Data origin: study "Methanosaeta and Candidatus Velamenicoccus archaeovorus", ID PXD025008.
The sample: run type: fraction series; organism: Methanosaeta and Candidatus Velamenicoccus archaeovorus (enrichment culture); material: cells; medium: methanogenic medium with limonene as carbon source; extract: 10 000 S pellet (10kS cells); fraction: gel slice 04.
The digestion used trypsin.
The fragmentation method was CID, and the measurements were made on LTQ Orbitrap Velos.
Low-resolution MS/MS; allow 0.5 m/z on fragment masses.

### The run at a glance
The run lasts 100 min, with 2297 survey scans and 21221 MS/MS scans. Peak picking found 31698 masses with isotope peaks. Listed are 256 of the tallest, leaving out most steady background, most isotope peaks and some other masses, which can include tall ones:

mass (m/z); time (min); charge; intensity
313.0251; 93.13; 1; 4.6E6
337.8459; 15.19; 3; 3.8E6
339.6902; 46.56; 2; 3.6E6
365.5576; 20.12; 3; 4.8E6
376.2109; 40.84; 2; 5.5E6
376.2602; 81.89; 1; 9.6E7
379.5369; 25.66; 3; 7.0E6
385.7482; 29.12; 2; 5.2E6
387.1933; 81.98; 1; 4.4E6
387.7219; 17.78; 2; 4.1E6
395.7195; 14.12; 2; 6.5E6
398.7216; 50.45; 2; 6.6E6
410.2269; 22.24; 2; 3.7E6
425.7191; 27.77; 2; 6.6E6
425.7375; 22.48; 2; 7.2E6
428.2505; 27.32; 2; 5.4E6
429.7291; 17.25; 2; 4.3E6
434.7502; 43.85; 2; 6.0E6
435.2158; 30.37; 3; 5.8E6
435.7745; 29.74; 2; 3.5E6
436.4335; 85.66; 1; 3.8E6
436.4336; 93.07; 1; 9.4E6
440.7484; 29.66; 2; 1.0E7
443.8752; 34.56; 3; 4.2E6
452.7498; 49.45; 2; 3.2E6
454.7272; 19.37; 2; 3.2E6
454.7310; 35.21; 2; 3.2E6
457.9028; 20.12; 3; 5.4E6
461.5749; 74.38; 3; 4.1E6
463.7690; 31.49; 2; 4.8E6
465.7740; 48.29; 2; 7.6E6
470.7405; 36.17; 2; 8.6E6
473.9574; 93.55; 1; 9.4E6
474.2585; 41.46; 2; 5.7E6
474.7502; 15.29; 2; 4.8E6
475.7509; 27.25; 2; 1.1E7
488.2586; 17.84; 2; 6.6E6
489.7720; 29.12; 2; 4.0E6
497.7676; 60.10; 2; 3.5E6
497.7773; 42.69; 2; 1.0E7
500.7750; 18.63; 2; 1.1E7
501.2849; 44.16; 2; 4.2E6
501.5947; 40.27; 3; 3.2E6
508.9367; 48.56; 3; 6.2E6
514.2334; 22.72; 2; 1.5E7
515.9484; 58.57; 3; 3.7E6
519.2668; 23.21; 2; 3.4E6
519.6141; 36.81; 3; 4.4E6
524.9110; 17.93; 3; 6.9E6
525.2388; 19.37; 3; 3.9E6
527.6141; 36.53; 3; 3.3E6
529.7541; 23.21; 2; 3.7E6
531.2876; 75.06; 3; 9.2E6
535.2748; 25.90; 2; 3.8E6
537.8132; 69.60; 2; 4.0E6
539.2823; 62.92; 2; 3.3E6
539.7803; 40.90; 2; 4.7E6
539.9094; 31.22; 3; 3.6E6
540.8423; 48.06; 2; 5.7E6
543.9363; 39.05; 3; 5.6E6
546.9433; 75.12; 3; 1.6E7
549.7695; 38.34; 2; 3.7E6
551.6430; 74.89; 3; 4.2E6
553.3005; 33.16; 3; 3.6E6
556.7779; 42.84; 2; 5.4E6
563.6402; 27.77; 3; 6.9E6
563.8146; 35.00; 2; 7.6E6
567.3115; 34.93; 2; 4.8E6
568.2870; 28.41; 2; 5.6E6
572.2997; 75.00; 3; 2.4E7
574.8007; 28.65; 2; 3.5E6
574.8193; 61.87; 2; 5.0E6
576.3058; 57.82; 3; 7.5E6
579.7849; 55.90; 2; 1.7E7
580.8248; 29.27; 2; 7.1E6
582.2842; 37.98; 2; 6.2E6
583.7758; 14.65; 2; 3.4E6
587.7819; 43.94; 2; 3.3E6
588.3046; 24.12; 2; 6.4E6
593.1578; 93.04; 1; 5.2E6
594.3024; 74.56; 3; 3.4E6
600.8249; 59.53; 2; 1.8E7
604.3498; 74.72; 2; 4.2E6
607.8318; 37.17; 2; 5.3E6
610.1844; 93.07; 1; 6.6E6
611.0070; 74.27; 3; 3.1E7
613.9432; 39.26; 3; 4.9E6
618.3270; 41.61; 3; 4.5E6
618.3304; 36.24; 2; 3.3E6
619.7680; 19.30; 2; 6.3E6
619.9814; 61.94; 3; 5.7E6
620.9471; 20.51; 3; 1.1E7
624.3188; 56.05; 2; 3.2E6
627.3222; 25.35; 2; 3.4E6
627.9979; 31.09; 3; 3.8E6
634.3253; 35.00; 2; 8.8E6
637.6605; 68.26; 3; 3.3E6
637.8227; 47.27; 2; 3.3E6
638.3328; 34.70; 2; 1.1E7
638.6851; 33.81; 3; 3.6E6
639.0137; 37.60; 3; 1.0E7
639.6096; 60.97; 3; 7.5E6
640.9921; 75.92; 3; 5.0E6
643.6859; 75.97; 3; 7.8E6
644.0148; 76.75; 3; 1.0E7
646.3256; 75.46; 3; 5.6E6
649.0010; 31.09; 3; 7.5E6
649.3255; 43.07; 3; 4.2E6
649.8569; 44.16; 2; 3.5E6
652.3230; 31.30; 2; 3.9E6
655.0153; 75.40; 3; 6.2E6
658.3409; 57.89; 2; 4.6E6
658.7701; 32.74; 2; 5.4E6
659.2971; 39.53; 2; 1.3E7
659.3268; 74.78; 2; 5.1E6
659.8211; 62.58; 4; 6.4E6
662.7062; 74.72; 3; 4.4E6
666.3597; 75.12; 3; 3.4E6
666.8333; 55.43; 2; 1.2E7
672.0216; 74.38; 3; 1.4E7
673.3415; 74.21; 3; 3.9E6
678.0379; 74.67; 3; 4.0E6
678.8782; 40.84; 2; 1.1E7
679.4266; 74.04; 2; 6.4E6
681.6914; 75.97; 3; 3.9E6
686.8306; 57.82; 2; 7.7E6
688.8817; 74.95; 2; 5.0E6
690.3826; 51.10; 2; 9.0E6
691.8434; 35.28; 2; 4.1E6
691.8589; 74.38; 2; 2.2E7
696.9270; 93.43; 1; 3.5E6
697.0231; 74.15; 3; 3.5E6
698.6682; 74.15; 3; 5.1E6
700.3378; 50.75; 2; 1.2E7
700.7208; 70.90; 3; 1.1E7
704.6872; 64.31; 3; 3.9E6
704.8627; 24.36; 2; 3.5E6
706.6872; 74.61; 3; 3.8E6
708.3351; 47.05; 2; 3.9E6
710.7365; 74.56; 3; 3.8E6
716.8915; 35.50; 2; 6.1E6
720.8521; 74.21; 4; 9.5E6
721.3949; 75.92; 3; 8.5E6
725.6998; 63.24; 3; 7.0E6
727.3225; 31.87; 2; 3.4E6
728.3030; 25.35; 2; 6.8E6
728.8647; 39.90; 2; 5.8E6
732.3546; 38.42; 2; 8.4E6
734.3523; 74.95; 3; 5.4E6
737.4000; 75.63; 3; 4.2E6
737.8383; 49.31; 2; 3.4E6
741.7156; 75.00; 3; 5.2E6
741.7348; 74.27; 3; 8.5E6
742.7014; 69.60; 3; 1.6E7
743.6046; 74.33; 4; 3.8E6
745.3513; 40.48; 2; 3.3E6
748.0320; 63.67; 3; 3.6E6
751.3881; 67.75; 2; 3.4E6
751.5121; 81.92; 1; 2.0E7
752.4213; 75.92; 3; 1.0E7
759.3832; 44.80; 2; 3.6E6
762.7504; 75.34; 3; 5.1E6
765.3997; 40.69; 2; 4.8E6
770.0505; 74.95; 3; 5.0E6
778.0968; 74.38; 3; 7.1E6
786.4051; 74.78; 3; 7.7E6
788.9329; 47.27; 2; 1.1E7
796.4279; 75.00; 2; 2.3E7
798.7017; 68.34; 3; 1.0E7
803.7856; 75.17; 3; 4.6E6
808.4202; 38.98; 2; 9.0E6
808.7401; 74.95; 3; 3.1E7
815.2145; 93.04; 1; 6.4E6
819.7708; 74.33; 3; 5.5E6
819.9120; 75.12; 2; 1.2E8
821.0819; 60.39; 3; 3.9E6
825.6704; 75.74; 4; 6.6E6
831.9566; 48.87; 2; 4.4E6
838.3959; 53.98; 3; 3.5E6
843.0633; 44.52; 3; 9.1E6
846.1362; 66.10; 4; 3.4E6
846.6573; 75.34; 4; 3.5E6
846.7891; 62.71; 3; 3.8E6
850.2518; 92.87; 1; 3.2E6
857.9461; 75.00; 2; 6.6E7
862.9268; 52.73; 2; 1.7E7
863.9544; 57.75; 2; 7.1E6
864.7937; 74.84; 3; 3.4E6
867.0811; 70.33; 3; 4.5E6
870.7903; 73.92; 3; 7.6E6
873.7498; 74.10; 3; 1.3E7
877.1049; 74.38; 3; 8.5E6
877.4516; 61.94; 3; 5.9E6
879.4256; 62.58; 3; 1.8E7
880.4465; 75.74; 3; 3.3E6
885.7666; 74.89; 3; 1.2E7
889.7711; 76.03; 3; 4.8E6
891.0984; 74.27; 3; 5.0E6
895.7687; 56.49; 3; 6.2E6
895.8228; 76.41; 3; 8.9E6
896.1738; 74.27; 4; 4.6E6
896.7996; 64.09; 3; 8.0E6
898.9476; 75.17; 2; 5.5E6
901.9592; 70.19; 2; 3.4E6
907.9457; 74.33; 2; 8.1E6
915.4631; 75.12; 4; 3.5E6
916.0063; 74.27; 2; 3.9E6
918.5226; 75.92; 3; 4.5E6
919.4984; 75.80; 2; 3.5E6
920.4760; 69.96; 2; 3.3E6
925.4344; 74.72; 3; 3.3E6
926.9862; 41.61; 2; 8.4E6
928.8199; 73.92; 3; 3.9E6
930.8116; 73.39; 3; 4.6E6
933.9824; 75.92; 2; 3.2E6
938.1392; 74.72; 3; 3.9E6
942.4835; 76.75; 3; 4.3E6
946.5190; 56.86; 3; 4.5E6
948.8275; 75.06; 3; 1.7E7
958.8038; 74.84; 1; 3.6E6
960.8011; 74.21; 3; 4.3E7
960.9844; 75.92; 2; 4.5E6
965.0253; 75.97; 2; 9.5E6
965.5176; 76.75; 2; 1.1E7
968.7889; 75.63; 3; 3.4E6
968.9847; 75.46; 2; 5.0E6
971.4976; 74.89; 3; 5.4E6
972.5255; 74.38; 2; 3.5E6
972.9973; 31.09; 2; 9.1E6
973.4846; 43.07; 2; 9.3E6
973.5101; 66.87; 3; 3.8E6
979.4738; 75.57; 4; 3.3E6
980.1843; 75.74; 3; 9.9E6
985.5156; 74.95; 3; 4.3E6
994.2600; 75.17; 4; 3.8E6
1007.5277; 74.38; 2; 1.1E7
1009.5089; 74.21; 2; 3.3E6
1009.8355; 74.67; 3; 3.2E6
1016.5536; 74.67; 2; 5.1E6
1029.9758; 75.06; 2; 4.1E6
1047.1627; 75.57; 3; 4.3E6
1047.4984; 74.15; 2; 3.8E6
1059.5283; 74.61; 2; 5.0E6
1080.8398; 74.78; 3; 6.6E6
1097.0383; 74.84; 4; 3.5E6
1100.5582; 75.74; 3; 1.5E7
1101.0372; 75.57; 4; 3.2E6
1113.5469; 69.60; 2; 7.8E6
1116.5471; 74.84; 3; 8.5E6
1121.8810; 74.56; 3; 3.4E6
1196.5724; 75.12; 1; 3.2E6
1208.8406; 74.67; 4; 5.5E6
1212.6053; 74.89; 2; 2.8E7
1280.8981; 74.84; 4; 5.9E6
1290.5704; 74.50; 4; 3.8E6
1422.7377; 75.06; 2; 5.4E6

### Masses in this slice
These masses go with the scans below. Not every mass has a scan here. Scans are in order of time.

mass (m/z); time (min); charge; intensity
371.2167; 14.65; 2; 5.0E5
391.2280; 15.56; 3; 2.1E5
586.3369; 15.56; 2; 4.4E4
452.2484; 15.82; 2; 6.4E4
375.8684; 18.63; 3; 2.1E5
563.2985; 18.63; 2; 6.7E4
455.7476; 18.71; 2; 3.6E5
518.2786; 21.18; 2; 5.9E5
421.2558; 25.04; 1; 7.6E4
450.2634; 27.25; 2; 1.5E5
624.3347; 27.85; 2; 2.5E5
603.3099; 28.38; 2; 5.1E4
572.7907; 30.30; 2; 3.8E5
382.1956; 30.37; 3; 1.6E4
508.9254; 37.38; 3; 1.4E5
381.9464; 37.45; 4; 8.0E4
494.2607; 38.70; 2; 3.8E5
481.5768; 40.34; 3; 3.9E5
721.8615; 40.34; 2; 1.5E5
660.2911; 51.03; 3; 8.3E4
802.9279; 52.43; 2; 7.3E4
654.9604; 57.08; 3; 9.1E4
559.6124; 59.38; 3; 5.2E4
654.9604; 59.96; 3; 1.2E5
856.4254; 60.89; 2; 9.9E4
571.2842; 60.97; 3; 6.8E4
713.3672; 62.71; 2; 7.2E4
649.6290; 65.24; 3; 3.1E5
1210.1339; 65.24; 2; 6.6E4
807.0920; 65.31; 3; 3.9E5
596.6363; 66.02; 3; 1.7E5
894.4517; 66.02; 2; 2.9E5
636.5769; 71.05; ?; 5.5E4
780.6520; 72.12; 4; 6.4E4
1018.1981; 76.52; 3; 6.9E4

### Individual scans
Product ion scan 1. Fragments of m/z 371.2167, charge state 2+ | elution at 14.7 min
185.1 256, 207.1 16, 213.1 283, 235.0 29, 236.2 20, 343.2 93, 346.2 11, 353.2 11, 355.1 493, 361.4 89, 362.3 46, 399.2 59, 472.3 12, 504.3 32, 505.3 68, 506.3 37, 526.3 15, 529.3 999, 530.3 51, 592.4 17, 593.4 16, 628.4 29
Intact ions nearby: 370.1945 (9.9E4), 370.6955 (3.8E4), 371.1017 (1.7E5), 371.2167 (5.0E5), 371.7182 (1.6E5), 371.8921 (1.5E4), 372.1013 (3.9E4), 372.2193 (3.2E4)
Possible sequences:
#1 LVGEPAR | moderate, 80%
Annotation: 529.3 y5, 213.1 b2, 185.1 a2, 343.2 y3, 399.2 b4, 530.3 y5 13C, 628.4 y6

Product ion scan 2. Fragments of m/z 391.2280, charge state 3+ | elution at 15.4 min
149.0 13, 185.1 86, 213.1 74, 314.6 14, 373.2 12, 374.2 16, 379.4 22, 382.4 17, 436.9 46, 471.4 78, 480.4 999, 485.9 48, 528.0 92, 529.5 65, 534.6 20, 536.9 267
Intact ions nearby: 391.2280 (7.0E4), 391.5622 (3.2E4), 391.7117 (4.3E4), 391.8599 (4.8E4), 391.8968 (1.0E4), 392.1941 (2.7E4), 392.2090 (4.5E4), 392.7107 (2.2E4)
Possible sequences:
#1 VLSWNRVAAR | high, 90%
Annotation: 480.4 y8^2+, 536.9 y9^2+, 528.0 y9-H2O^2+, 185.1 a2, 471.4 y8-H2O^2+, 213.1 b2, 436.9 y7^2+

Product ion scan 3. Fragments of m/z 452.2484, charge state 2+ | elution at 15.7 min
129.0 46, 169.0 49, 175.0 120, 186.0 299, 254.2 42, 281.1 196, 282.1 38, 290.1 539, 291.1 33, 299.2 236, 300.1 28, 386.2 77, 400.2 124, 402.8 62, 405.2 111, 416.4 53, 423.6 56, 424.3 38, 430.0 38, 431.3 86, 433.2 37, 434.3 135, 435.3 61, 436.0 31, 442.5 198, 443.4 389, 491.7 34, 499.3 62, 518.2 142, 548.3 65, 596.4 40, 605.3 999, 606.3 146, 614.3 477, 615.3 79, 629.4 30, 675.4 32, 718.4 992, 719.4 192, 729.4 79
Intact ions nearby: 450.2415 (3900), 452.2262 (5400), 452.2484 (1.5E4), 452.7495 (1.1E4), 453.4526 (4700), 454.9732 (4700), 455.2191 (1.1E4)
Possible sequences:
#1 KEKDLDR | very low, 25%
#2 KEKLDDR | very low, 20%
The peaks leave doubt about the order of one residue pair.
Annotation under the best match: 290.1 y2, 614.3 b5, 443.4 precursor-H2O^2+, 518.2 y4, 175.0 y1, 729.4 b6, 615.3 b5 13C, 596.4 b5-H2O, 629.4 y5-NH3

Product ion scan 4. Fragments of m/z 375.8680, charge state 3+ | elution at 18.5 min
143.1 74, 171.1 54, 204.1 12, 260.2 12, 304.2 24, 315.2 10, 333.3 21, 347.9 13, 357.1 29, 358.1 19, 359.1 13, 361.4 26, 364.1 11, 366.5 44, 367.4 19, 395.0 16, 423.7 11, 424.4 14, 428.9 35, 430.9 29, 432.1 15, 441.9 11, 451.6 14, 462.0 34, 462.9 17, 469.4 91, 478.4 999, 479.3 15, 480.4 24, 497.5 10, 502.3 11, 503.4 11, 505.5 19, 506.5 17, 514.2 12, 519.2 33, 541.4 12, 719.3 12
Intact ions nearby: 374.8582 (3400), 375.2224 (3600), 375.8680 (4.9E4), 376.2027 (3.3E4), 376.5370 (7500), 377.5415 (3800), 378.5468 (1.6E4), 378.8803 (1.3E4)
Possible sequences:
#1 GLVHAESVEGK | very high, 99%
Annotation: 478.4 y9^2+, 469.4 y9-H2O^2+, 143.1 a2, 171.1 b2, 428.9 y8^2+, 462.0 b9^2+, 519.2 y5, 357.1 y10^3+, 304.2 b6^2+, 333.3 y3

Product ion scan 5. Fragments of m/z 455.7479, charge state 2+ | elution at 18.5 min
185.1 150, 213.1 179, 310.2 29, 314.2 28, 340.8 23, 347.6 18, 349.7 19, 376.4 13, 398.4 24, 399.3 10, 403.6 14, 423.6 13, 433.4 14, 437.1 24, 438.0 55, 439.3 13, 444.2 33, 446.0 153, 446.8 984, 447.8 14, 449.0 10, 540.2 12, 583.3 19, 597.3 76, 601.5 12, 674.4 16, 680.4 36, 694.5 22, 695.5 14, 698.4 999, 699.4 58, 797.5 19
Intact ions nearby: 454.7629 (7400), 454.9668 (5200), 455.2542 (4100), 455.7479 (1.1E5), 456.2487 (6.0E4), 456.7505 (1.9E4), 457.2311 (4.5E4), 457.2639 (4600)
Possible sequences:
#1 LVTGTEYK | very high, 99%
Annotation: 698.4 y6, 446.8 precursor-H2O^2+, 213.1 b2, 185.1 a2, 597.3 y5, 699.4 y6 13C, 680.4 y6-H2O, 310.2 y2, 314.2 b3, 340.8 y6-H2O^2+

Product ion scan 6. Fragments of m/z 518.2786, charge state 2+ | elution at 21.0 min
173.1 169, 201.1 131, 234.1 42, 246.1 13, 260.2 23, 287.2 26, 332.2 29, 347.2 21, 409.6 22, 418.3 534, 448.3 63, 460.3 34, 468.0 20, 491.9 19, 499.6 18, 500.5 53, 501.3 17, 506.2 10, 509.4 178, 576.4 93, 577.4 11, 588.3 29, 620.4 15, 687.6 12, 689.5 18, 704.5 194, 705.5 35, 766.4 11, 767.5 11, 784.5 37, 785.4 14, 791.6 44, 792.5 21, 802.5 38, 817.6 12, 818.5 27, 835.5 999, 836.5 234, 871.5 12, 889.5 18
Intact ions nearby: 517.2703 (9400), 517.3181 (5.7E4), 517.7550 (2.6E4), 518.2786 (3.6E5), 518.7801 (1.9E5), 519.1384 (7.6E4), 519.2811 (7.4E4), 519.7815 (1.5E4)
Possible sequences:
#1 TVMQQTLSK | very high, 99%
Annotation: 835.5 y7, 418.3 y7^2+, 836.5 y7 13C, 704.5 y6, 509.4 precursor-H2O^2+, 173.1 a2, 201.1 b2, 576.4 y5, 448.3 y4, 234.1 y2, 802.5 b7, 784.5 b7-H2O, 705.5 y6 13C, 460.3 b4, 332.2 b3, 588.3 b5, 818.5 y7-NH3, 347.2 y3, 468.0 y8^2+, 889.5 b8, 577.4 y5 13C

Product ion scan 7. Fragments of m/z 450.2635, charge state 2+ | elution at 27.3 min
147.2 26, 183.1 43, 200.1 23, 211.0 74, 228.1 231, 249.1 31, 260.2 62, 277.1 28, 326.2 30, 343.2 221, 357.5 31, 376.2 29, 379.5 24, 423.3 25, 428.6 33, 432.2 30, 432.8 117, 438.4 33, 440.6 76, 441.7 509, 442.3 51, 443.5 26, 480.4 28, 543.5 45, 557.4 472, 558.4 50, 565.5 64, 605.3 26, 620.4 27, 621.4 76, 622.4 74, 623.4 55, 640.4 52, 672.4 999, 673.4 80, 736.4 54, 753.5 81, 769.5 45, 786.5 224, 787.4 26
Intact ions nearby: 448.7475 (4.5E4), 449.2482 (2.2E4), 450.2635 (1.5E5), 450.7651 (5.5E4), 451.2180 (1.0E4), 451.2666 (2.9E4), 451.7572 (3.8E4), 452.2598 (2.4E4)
Possible sequences:
#1 LNDPSIIK | very high, 99%
Annotation: 672.4 y6, 441.7 precursor-H2O^2+, 557.4 y5, 228.1 b2, 786.5 y7, 343.2 b3, 753.5 b7, 673.4 y6 13C, 211.0 b2-NH3, 260.2 y2, 736.4 b7-NH3, 640.4 b6, 442.3 y4-H2O, 558.4 y5 13C, 769.5 y7-NH3, 326.2 b3-NH3, 787.4 y7 13C, 147.2 y1, 423.3 b4-NH3, 200.1 a2

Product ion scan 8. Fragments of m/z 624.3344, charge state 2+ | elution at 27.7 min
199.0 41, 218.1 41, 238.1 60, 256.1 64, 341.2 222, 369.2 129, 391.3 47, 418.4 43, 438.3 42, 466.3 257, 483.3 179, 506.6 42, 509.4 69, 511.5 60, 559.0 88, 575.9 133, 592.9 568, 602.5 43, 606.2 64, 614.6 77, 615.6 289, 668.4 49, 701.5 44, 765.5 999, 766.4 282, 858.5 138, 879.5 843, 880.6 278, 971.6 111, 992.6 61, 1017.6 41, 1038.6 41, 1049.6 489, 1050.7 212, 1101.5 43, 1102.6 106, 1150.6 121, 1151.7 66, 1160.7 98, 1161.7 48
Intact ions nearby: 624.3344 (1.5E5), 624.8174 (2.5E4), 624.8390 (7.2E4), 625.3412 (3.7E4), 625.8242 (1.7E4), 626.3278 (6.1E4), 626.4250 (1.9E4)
Possible sequences:
#1 KDPFLAASEAAK | low, 50%
Annotation: 615.6 precursor-H2O^2+, 341.2 b3, 1102.6 y11-NH3, 418.4 y4, 218.1 y2

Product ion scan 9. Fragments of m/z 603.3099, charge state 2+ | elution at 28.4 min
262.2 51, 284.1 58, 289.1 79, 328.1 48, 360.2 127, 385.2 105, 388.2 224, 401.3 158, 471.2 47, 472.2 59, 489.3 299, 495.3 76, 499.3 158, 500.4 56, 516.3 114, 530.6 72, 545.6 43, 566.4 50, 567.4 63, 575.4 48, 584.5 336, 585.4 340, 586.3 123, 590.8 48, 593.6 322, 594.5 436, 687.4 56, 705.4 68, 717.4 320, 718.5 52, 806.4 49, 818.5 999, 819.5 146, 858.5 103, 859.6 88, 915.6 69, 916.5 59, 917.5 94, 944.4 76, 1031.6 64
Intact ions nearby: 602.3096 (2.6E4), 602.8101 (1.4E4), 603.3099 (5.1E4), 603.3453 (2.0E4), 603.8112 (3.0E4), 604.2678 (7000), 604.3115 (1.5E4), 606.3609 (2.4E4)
Possible sequences: unidentified

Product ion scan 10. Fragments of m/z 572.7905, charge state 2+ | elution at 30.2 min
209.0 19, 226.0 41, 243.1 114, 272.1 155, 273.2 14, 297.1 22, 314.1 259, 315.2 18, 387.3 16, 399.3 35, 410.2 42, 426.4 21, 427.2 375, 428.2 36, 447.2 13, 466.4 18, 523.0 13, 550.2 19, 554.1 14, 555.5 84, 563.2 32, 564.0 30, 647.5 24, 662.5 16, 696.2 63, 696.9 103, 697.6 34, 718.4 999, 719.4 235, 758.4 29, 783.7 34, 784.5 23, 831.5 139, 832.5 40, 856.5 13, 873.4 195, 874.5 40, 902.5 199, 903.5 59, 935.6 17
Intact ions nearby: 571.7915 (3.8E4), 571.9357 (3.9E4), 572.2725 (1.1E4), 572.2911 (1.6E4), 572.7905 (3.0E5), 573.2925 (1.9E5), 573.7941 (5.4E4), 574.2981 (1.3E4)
Possible sequences:
#1 NQALPAYDPR | very high, 99%
Annotation: 718.4 y6, 427.2 b4, 314.1 b3, 719.4 y6 13C, 902.5 y8, 873.4 b8, 272.1 y2, 831.5 y7, 243.1 b2, 903.5 y8 13C, 410.2 b4-NH3, 226.0 b2-NH3, 874.5 b8 13C, 832.5 y7 13C, 428.2 b4 13C, 399.3 a4, 758.4 b7, 297.1 b3-NH3, 387.3 y3

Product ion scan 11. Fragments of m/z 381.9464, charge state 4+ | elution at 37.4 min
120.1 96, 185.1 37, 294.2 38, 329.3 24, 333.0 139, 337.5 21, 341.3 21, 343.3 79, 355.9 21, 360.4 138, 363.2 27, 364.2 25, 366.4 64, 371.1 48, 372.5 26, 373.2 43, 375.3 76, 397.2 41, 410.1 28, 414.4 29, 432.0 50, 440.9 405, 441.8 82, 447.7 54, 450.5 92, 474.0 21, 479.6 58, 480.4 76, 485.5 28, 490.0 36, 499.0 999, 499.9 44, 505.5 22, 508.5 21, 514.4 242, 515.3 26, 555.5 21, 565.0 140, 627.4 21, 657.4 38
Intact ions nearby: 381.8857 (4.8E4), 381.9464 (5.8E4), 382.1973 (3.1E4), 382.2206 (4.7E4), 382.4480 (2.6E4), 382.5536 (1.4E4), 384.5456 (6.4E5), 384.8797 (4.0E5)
Possible sequences:
#1 SPIVTFMGHVDHGK | very high, 99%
Annotation: 440.9 y8^2+, 514.4 y9^2+, 565.0 y10^2+, 120.1 immonium F, 375.3 y7^2+, 397.2 b4, 185.1 b2, 341.3 y3, 627.4 b6-H2O

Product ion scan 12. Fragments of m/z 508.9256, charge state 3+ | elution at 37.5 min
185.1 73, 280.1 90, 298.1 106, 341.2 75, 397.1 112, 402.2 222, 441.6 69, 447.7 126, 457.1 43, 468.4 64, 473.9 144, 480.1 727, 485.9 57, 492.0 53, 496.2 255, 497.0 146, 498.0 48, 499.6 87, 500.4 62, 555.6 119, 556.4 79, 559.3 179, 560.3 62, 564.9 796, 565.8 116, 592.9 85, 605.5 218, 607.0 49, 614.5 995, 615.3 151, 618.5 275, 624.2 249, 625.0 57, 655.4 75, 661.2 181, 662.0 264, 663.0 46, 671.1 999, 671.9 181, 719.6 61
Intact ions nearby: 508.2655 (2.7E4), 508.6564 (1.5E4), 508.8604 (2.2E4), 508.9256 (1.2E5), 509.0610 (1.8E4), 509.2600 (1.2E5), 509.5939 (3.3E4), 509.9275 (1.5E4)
The same neutral mass as scan 11, in a different charge state and at about the same time. The peaks in common include that scan's b2, b4, y3 and y10^2+.
Possible sequences:
#1 SPIVTFMGHVDHGK | very high, 99%
Annotation: 671.1 y12^2+, 614.5 y11^2+, 564.9 y10^2+, 480.1 y13^3+, 661.2 b12^2+, 447.7 y12^3+, 397.1 b4, 298.1 b3, 280.1 b3-H2O, 592.9 b11^2+, 341.2 y3, 185.1 b2, 719.6 y13^2+, 485.9 b9^2+

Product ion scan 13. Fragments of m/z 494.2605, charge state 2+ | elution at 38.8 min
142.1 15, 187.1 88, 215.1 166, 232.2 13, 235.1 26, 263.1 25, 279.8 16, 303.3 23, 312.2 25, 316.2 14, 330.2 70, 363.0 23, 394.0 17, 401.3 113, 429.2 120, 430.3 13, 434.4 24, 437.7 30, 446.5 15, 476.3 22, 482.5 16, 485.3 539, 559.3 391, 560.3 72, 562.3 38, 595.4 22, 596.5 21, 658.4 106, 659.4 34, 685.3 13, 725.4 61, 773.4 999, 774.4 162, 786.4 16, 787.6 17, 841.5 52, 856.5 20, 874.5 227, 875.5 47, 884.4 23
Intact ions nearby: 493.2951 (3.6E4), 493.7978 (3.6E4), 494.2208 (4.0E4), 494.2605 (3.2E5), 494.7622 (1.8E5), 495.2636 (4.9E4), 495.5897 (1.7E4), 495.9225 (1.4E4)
Possible sequences:
#1 ITDVPWEK | very high, 99%
Annotation: 773.4 y6, 485.3 precursor-H2O^2+, 559.3 y4, 874.5 y7, 215.1 b2, 774.4 y6 13C, 429.2 b4, 401.3 a4, 658.4 y5, 187.1 a2, 560.3 y4 13C, 330.2 b3, 841.5 b7, 875.5 y7 13C, 659.4 y5 13C, 437.7 y7^2+, 312.2 b3-H2O, 856.5 y7-H2O, 430.3 b4 13C

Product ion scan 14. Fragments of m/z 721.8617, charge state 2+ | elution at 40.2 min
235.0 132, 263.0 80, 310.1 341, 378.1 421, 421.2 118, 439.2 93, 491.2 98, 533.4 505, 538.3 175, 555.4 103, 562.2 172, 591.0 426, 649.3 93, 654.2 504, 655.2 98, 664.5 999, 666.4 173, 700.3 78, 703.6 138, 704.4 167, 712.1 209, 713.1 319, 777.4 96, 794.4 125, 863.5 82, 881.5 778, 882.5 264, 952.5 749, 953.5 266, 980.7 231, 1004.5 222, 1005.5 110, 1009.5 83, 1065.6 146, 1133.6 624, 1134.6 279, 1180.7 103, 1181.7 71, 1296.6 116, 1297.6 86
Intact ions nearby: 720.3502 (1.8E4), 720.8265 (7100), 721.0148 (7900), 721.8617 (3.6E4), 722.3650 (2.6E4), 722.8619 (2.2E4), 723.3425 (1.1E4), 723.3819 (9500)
Possible sequences:
#1 DFDLASQKVEYK | very high, 99%
Annotation: 664.5 y11^2+, 881.5 y7, 952.5 y8, 1133.6 b10, 533.4 y9^2+, 591.0 y10^2+, 378.1 b3, 310.1 y2, 713.1 precursor-H2O^2+, 1134.6 b10 13C, 953.5 y8 13C, 882.5 y7 13C, 1004.5 b9, 538.3 y4, 666.4 y5, 562.2 b5, 1065.6 y9, 235.0 a2, 794.4 y6, 421.2 y3-H2O, 1296.6 b11, 1005.5 b9 13C, 1180.7 y10, 491.2 b4, 777.4 b7, 649.3 b6 or y5-NH3, 439.2 y3, 1297.6 b11 13C, 863.5 y7-H2O, 263.0 b2, 1181.7 y10 13C

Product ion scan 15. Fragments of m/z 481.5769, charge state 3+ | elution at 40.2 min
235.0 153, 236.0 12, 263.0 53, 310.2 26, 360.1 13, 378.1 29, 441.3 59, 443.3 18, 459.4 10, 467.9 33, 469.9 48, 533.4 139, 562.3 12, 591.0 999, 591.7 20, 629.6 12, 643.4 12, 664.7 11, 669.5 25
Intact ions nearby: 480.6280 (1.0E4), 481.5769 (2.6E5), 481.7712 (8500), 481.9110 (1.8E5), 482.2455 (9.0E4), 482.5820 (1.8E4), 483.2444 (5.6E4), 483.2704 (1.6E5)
Same neutral mass as scan 14, at another charge and at about the same time. Recurring here: that scan's b2, b3, y2, y9^2+ and y10^2+.
Possible sequences:
#1 DFDLASQKVEYK | high, 90%
Annotation: 591.0 y10^2+, 235.0 a2, 533.4 y9^2+, 441.3 y7^2+, 263.0 b2, 467.9 y8-H2O^2+, 378.1 b3, 310.2 y2

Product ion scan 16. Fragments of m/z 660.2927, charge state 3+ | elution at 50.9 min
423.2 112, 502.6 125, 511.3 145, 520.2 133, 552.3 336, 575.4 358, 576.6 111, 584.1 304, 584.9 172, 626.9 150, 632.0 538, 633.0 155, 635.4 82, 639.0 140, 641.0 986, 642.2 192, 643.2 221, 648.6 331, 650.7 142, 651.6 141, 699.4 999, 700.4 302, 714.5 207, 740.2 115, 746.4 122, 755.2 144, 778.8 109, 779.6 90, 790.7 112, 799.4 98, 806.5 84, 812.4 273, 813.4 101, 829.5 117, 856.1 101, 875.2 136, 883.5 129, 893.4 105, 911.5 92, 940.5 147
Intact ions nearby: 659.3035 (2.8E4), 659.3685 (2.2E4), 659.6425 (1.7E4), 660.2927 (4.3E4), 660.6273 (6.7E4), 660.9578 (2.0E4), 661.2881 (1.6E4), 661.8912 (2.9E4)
Possible sequences:
#1 ESDRM[+15.9949]EFQQLFETM[+15.9949]R | very high, 99%
Annotation: 699.4 y5, 641.0 b10^2+, 632.0 b10-H2O^2+, 575.4 b9-H2O^2+, 552.3 y4, 584.1 b9^2+, 700.4 y5 13C, 812.4 y6, 714.5 b11^2+, 940.5 y7, 520.2 b8^2+, 746.4 y11^2+ or b6-H2O, 829.5 b13^2+, 423.2 y3, 778.8 b12^2+, 813.4 y6 13C, 911.5 b7, 635.4 b5

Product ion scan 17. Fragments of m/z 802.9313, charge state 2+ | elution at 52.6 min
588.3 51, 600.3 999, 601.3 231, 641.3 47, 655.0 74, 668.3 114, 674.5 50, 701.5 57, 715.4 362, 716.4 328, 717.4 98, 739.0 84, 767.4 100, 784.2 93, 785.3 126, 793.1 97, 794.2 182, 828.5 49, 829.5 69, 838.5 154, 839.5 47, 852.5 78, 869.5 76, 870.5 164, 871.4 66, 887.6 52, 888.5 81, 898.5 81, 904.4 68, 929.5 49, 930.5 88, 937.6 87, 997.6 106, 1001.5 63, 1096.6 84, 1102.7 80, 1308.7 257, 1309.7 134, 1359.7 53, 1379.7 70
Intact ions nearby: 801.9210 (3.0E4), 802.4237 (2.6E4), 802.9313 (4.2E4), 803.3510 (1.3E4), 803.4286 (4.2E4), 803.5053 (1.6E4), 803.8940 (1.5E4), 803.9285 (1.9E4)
Possible sequences:
#1 [-17.0265]-QVLTNEVHIENVVK | moderate, 70%
Annotation: 794.2 precursor-H2O^2+, 838.5 y7, 668.3 b6, 767.4 b7, 937.6 y8, 904.4 b8, 701.5 y6, 1359.7 b12, 887.6 b8-NH3, 588.3 y5, 839.5 y7 13C, 641.3 y11^2+

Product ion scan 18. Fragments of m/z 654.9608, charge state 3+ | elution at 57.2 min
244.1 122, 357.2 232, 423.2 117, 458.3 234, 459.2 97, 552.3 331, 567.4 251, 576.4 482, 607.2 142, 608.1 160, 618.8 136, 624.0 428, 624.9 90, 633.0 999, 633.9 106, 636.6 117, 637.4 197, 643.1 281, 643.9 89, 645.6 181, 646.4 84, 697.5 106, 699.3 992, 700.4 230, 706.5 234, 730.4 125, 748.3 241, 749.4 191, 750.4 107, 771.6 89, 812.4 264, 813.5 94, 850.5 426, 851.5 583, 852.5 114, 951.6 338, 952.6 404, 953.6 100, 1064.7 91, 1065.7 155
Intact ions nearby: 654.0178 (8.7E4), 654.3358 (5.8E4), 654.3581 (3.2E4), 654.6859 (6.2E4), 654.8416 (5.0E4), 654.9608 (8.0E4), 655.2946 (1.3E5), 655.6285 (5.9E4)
Against scan 16, this peptide measures about 16.00 Da lighter. Recurring here: that scan's y3, y4, y5 and y6. Moved by the same mass, divided by the ion's charge: scan 16's b9^2+ to 576.4, b10^2+ to 633.0, b11^2+ to 706.5.
Possible sequences:
#1 ESDRMEFQQLFETM[+15.9949]R | high, 90%
Annotation: 633.0 b10^2+, 699.3 y5, 576.4 b9^2+, 624.0 b10-H2O^2+, 552.3 y4, 812.4 y6, 567.4 b9-H2O^2+, 748.3 b6, 706.5 b11^2+, 700.4 y5 13C, 423.2 y3, 697.5 b11-H2O^2+, 813.5 y6 13C

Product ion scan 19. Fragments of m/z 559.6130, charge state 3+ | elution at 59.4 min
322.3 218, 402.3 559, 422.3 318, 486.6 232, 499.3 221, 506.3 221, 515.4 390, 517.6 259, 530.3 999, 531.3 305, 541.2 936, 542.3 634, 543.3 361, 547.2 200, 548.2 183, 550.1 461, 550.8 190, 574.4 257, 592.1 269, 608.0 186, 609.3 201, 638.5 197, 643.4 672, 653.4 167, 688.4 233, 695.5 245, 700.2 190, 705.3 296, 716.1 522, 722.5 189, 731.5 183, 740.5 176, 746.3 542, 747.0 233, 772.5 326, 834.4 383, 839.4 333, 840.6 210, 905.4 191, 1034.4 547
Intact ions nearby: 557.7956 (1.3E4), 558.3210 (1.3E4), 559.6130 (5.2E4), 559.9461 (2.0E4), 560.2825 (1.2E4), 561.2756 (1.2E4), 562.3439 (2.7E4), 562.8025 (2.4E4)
Possible sequences:
#1 GQYNELEAEIQNLR | very high, 99%
Annotation: 530.3 y4, 643.4 y5, 402.3 y3, 1034.4 b9, 746.3 y12^2+, 834.4 b7, 772.5 y6, 422.3 y7^2+, 531.3 y4 13C, 705.3 b6, 592.1 b5, 574.4 b10^2+, 695.5 b12^2+, 688.4 b6-NH3, 486.6 y8^2+, 322.3 y5^2+, 638.5 b11^2+, 905.4 b8, 608.0 y10^2+

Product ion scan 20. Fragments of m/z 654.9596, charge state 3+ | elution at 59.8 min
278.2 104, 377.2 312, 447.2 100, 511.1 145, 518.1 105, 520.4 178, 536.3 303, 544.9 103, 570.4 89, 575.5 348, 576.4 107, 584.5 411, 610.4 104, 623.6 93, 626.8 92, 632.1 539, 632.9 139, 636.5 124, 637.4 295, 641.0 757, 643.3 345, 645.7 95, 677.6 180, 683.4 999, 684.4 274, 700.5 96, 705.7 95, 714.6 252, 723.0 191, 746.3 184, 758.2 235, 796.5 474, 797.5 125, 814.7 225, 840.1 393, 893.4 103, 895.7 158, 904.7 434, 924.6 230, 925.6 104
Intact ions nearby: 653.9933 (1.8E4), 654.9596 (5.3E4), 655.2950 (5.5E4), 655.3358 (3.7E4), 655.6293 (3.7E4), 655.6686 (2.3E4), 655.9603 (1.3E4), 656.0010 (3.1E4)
Relative to scan 16, this peptide measures about 16.00 Da lighter. Recurring here: that scan's b8^2+, b9^2+, b10^2+ and b11^2+. Shifted by that mass: scan 16's y4 to 536.3, y5 to 683.4, y6 to 796.5, y7 to 924.6.
Possible sequences:
#1 ESDRM[+15.9949]EFQQLFETMR | high, 90%
Annotation: 683.4 y5, 641.0 b10^2+, 632.1 b10-H2O^2+, 796.5 y6, 584.5 b9^2+, 575.5 b9-H2O^2+, 536.3 y4, 684.4 y5 13C, 714.6 b11^2+, 924.6 y7, 746.3 b6-H2O, 520.4 b8^2+, 797.5 y6 13C, 925.6 y7 13C, 893.4 b7-H2O, 544.9 y12^3+

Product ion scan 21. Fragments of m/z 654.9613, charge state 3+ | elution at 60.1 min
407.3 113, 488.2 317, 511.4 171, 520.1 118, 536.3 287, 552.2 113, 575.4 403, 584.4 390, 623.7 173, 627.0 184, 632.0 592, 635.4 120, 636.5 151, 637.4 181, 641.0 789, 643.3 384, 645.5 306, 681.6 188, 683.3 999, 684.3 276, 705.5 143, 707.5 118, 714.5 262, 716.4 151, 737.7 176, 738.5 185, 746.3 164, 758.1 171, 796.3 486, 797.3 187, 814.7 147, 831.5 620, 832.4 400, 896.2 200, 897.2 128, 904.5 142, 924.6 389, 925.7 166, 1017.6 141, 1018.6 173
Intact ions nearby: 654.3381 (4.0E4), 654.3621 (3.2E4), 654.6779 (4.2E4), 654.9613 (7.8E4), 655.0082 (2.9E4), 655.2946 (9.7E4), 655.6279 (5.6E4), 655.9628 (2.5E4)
The same precursor as scan 20 and at about the same time. Recurring here: that scan's b8^2+, b9^2+, b10^2+, b11^2+, y4, y5 and y6.
Possible sequences:
#1 ESDRM[+15.9949]EFQQLFETMR | very high, 99%
Annotation: 683.3 y5, 641.0 b10^2+, 632.0 b10-H2O^2+, 796.3 y6, 575.4 b9-H2O^2+, 584.4 b9^2+, 488.2 b4, 536.3 y4, 684.3 y5 13C, 714.5 b11^2+, 797.3 y6 13C, 738.5 y11^2+, 511.4 b8-H2O^2+, 746.3 b6-H2O, 705.5 b11-H2O^2+, 635.4 b5, 520.1 b8^2+, 407.3 y3

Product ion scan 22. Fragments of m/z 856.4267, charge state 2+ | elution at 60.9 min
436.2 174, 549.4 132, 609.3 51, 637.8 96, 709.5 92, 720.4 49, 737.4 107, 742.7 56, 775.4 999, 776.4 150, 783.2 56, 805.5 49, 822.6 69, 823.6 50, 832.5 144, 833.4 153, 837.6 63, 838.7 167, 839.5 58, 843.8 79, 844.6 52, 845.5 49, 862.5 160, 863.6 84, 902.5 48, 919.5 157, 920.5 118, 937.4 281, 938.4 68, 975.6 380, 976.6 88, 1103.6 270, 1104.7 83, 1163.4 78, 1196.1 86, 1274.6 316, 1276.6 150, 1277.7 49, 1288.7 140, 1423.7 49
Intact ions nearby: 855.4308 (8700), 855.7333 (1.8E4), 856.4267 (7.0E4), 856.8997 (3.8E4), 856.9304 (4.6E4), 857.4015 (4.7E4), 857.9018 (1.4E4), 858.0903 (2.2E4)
Possible sequences:
#1 FFEGQQLSPEIFNR | very high, 99%
Annotation: 775.4 y6, 975.6 y8, 937.4 b8, 1103.6 y9, 436.2 y3, 862.5 y7, 919.5 b8-H2O, 833.4 b7-NH3, 1276.6 b11, 776.4 y6 13C, 832.5 b7-H2O, 1288.7 y11, 549.4 y4, 737.4 b6, 709.5 y12^2+ or a6, 976.6 y8 13C, 863.6 y7 13C, 1104.7 y9 13C, 1163.4 b10, 938.4 b8 13C, 783.2 y13^2+, 844.6 y7-H2O, 609.3 b5, 1277.7 b11 13C, 720.4 b6-NH3, 1423.7 b12

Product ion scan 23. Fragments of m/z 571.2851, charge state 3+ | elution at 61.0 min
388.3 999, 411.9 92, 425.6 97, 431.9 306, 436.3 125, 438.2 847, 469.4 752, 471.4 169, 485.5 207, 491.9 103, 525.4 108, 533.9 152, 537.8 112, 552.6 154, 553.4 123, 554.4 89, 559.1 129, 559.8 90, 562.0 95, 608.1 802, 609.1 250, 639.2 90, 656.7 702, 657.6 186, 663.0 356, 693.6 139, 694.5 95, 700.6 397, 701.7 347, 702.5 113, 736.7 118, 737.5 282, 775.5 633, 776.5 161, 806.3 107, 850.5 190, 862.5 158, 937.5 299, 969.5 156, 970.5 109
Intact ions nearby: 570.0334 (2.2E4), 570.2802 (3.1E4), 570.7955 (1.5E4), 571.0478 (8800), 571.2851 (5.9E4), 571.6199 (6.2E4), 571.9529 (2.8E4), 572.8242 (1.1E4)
Same neutral mass as scan 22, in a different charge state and at about the same time. Shared peaks include that scan's b6, b8, y3, y6 and y7.
Possible sequences:
#1 FFEGQQLSPEIFNR | high, 90%
Annotation: 388.3 y6^2+, 469.4 b8^2+, 775.5 y6, 431.9 y7^2+, 937.5 b8, 737.5 b6, 850.5 b7, 776.5 y6 13C, 862.5 y7, 552.6 y9^2+, 436.3 y3, 639.2 b11^2+

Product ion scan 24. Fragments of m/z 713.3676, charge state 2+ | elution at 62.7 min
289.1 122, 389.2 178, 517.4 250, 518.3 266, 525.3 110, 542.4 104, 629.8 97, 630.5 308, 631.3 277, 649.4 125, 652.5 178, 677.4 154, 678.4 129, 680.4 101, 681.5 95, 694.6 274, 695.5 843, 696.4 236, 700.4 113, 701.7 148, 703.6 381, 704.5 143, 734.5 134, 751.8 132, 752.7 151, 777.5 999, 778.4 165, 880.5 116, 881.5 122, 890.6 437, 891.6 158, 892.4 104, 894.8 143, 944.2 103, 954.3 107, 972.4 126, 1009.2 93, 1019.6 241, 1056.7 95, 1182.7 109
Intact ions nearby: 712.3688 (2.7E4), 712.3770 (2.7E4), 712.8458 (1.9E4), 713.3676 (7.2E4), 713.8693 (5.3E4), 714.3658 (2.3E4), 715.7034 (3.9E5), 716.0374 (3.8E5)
Possible sequences:
#1 ENYEIFLQLEK | very high, 99%
Annotation: 777.5 y6, 890.6 y7, 630.5 y5, 518.3 b4-H2O, 517.4 y4, 1019.6 y8, 389.2 b3-H2O or y3, 891.6 y7 13C, 649.4 b5, 881.5 a7, 1182.7 y9

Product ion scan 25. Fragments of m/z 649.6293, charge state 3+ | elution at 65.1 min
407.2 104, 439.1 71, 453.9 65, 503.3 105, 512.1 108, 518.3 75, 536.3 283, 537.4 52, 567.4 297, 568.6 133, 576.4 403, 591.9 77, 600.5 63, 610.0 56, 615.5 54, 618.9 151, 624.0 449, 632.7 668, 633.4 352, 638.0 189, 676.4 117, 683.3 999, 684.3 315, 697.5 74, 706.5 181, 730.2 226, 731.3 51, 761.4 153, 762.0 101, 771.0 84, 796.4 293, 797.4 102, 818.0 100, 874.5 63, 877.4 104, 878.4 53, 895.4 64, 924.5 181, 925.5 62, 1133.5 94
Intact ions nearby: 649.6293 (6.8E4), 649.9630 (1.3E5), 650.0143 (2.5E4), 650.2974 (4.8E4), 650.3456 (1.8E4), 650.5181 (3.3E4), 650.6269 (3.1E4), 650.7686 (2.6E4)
Compared with scan 20, the neutral mass is about 15.99 Da lighter. The peaks in common include that scan's y4, y5, y6 and y7. Shifted by that mass, divided by the ion's charge: that scan's b8^2+ to 512.1, b9^2+ to 576.4, b10^2+ to 632.7, b11^2+ to 706.5.
Possible sequences:
#1 ESDRMEFQQLFETMR | very high, 99%
Annotation: 683.3 y5, 632.7 b10^2+, 624.0 b10-H2O^2+, 576.4 b9^2+, 684.3 y5 13C, 567.4 b9-H2O^2+, 796.4 y6, 536.3 y4, 730.2 b6-H2O or y11^2+, 706.5 b11^2+, 924.5 y7, 512.1 b8^2+, 503.3 b8-H2O^2+, 407.2 y3, 797.4 y6 13C, 762.0 b12-H2O^2+, 1133.5 b9-H2O, 771.0 b12^2+, 697.5 b11-H2O^2+, 439.1 b7-H2O^2+, 453.9 y7-H2O^2+, 895.4 b7, 600.5 y9^2+, 925.5 y7 13C, 537.4 y4 13C

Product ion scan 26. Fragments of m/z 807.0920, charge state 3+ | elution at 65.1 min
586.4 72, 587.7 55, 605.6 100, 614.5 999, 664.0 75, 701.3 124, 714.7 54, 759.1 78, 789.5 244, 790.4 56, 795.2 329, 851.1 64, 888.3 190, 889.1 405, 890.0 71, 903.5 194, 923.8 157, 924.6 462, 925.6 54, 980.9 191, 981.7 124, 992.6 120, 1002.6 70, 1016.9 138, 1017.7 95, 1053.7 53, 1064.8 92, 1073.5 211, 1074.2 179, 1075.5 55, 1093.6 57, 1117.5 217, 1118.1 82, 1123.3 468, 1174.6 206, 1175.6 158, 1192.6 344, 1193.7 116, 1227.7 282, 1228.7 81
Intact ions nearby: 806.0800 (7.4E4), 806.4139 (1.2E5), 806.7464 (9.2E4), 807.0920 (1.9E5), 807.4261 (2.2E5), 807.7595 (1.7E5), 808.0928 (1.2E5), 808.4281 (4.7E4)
Possible sequences:
#1 VANTGSYLWTVPQVTTDQALVR | high, 90%
Annotation: 614.5 y11^2+, 1123.3 b21^2+, 1192.6 b11, 1227.7 y11, 789.5 b8-NH3, 1073.5 b20^2+, 1174.6 b11-H2O, 903.5 y8, 1175.6 b11-H2O 13C, 701.3 y6, 992.6 b9, 1193.7 b11 13C, 1064.8 b20-H2O^2+, 1228.7 y11 13C, 759.1 b14^2+, 664.0 y12^2+, 586.4 y5, 1002.6 y9, 851.1 b16-H2O^2+, 1093.6 b10, 790.4 b8-NH3 13C, 1075.5 b10-H2O, 714.7 y13^2+

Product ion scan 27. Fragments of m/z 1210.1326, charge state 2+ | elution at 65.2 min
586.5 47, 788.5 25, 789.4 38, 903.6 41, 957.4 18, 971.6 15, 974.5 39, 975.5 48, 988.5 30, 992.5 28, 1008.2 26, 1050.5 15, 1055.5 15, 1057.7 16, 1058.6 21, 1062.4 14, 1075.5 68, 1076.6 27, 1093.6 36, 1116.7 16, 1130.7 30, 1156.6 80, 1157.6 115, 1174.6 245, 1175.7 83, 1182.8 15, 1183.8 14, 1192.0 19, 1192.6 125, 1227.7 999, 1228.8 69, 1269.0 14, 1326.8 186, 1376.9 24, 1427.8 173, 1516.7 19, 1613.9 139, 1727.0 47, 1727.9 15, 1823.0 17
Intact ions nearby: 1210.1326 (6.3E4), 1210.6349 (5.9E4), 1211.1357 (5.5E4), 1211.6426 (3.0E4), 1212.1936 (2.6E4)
Same neutral mass as scan 26, at another charge and at about the same time. Recurring here: scan 26's b9, b10, b11, y5, y8 and y11.
Possible sequences:
#1 VANTGSYLWTVPQVTTDQALVR | high, 90%
Annotation: 1227.7 y11, 1174.6 b11-H2O, 1326.8 y12, 1427.8 y13, 1613.9 y14, 1192.6 b11, 1228.8 y11 13C, 1075.5 b10-H2O, 975.5 b9-NH3, 1727.0 y15, 586.5 y5, 903.6 y8, 974.5 b9-H2O, 789.4 b8-NH3, 1093.6 b10, 1130.7 y10, 992.5 b9, 788.5 b8-H2O, 1516.7 b14, 1727.9 y15 13C

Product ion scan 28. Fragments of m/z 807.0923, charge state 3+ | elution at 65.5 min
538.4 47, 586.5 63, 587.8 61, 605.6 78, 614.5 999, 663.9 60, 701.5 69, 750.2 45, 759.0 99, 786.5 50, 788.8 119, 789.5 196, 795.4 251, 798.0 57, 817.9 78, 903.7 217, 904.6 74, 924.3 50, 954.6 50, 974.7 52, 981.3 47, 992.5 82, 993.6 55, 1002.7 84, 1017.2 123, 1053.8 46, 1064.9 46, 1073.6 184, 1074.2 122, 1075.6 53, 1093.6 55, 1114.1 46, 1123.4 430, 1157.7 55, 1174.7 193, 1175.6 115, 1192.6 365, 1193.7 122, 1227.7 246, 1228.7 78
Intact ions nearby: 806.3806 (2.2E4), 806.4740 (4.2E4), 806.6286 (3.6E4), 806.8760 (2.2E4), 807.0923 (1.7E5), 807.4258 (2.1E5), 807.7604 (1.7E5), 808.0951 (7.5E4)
Same precursor as scan 26 and at about the same time. Shared peaks include scan 26's b21^2+, y5, y6, y8, y9, y11, y11^2+ and y12^2+.
Possible sequences:
#1 VANTGSYLWTVPQVTTDQALVR | high, 90%
Annotation: 614.5 y11^2+, 1123.4 b21^2+, 1192.6 b11, 1227.7 y11, 903.7 y8, 789.5 b8-NH3, 1174.7 b11-H2O, 1073.6 b20^2+, 1017.2 b19^2+, 1193.7 b11 13C, 1175.6 b11-H2O 13C, 759.0 b14^2+, 1002.7 y9, 992.5 b9, 1228.7 y11 13C, 904.6 y8 13C, 701.5 y6, 586.5 y5, 663.9 y12^2+, 1093.6 b10, 993.6 b9 13C, 1075.6 b10-H2O

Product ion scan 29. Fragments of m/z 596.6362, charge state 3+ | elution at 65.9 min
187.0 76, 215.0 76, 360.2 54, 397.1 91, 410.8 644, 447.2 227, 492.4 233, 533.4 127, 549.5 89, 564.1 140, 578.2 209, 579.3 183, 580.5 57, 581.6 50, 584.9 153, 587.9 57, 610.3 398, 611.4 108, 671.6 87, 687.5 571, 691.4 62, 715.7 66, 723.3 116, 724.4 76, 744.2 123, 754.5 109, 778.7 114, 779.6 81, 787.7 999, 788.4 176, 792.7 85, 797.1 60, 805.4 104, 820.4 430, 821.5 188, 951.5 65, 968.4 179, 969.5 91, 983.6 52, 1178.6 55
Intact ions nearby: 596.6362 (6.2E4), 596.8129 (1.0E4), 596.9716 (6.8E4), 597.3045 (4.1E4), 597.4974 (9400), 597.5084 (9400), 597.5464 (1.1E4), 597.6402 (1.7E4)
Possible sequences:
#1 DVSLYLNYPLYSNAR | very high, 99%
Annotation: 787.7 y13^2+, 410.8 y7^2+, 687.5 y11^2+, 820.4 y7, 610.3 y5, 492.4 y8^2+, 447.2 y4, 578.2 b5, 821.5 y7 13C, 968.4 b8, 533.4 b9^2+, 744.2 y12^2+, 723.3 y6, 611.4 y5 13C, 805.4 b7, 969.5 b8 13C, 397.1 b4-H2O, 549.5 y9^2+, 671.6 b11^2+, 215.0 b2, 187.0 a2, 951.5 b8-NH3, 691.4 b6, 1178.6 b10, 360.2 y3, 983.6 y8

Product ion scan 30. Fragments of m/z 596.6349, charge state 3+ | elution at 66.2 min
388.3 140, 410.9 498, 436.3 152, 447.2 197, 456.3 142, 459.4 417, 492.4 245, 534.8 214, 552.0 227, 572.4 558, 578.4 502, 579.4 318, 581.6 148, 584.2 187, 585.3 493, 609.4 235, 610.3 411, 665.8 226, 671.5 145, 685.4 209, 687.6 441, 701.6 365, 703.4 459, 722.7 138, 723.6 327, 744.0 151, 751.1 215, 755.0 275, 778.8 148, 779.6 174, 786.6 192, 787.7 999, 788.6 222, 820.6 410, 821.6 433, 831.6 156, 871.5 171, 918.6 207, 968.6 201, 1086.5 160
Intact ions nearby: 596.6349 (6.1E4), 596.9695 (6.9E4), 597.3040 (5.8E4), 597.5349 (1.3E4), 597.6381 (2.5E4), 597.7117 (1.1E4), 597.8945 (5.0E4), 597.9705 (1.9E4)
Same precursor as scan 29 and at about the same time. Shared peaks include scan 29's y5, y6, y7, y7^2+, y8^2+, y11^2+, y12^2+ and y13^2+.
Possible sequences:
#1 DVSLYLNYPLYSNAR | very high, 99%
Annotation: 787.7 y13^2+, 578.4 b5, 410.9 y7^2+, 687.6 y11^2+, 610.3 y5, 820.6 y7, 723.6 y6, 492.4 y8^2+, 968.6 b8, 447.2 y4, 744.0 y12^2+, 671.5 b11^2+

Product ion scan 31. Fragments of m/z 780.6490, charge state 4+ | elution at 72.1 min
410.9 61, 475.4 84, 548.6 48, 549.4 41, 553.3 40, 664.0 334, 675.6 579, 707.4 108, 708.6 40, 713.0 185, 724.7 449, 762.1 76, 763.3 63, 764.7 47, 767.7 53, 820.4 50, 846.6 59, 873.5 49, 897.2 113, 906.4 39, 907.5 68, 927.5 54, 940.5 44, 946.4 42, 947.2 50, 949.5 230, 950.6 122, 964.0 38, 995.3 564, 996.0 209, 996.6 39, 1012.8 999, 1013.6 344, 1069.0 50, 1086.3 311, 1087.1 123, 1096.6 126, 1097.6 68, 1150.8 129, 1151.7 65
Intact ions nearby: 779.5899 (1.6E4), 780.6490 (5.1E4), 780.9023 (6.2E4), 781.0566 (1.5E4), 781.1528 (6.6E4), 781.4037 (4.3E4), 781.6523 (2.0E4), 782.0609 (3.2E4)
Possible sequences:
#1 HVTLAANIEFPDEIPSVLEHGADGVGLYR | high, 90%
Annotation: 1012.8 y19^2+, 675.6 y19^3+, 995.3 y28^3+, 724.7 y20^3+, 1086.3 y20^2+, 949.5 b9, 1150.8 y21^2+, 1096.6 b10, 950.6 b9 13C, 707.4 b7, 475.4 b9^2+, 907.5 y9, 1097.6 b10 13C, 410.9 b8^2+, 820.4 b8, 708.6 b7 13C, 906.4 y17^2+, 964.0 y18^2+

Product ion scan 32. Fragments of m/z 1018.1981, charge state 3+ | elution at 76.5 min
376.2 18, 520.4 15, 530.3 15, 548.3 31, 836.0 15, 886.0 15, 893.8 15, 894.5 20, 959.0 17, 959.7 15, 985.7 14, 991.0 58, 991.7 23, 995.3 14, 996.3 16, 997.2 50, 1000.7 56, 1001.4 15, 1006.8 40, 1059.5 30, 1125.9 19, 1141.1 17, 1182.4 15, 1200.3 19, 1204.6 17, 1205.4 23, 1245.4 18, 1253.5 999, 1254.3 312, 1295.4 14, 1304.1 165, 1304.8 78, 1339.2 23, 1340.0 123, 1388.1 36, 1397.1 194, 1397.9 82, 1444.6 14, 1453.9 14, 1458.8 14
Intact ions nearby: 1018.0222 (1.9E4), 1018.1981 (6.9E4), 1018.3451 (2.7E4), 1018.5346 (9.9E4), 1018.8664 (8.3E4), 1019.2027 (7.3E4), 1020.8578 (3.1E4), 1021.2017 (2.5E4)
Possible sequences:
#1 M[+15.9949]IDATPQYSIFDIVSILEKIEQAGNIK | high, 90%
Annotation: 1253.5 y22^2+, 1397.1 y25^2+ or b25^2+, 1304.1 y23^2+, 1000.7 y9, 1006.8 y18-H2O^2+, 548.3 b5, 1059.5 y19^2+, 1339.2 y24^2+

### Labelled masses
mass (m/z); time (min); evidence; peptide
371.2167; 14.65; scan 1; LVGEPAR (uncertain)
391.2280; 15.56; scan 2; VLSWNRVAAR
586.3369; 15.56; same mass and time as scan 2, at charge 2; VLSWNRVAAR
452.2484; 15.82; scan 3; KEKDLDR (only a guess)
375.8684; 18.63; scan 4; GLVHAESVEGK
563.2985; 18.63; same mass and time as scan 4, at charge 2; GLVHAESVEGK
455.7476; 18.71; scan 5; LVTGTEYK
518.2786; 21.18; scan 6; TVMQQTLSK
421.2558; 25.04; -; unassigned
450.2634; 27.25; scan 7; LNDPSIIK
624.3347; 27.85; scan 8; KDPFLAASEAAK (only a guess)
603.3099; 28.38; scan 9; unassigned
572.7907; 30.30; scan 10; NQALPAYDPR
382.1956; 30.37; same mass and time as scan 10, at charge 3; NQALPAYDPR
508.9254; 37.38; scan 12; SPIVTFMGHVDHGK
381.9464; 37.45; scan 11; SPIVTFMGHVDHGK
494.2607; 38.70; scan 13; ITDVPWEK
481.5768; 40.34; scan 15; DFDLASQKVEYK
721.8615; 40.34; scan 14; DFDLASQKVEYK
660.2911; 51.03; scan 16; ESDRM[+15.9949]EFQQLFETM[+15.9949]R
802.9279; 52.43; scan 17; [-17.0265]-QVLTNEVHIENVVK (uncertain)
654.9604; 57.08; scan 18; ESDRMEFQQLFETM[+15.9949]R
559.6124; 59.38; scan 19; GQYNELEAEIQNLR
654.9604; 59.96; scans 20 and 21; ESDRM[+15.9949]EFQQLFETMR
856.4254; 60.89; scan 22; FFEGQQLSPEIFNR
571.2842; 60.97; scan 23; FFEGQQLSPEIFNR
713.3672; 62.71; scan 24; ENYEIFLQLEK
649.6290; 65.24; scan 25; ESDRMEFQQLFETMR
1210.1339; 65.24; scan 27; VANTGSYLWTVPQVTTDQALVR
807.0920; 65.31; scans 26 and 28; VANTGSYLWTVPQVTTDQALVR
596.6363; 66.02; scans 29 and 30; DVSLYLNYPLYSNAR
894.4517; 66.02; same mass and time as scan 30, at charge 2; DVSLYLNYPLYSNAR
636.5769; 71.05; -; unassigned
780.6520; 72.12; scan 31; HVTLAANIEFPDEIPSVLEHGADGVGLYR
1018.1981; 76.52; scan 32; M[+15.9949]IDATPQYSIFDIVSILEKIEQAGNIK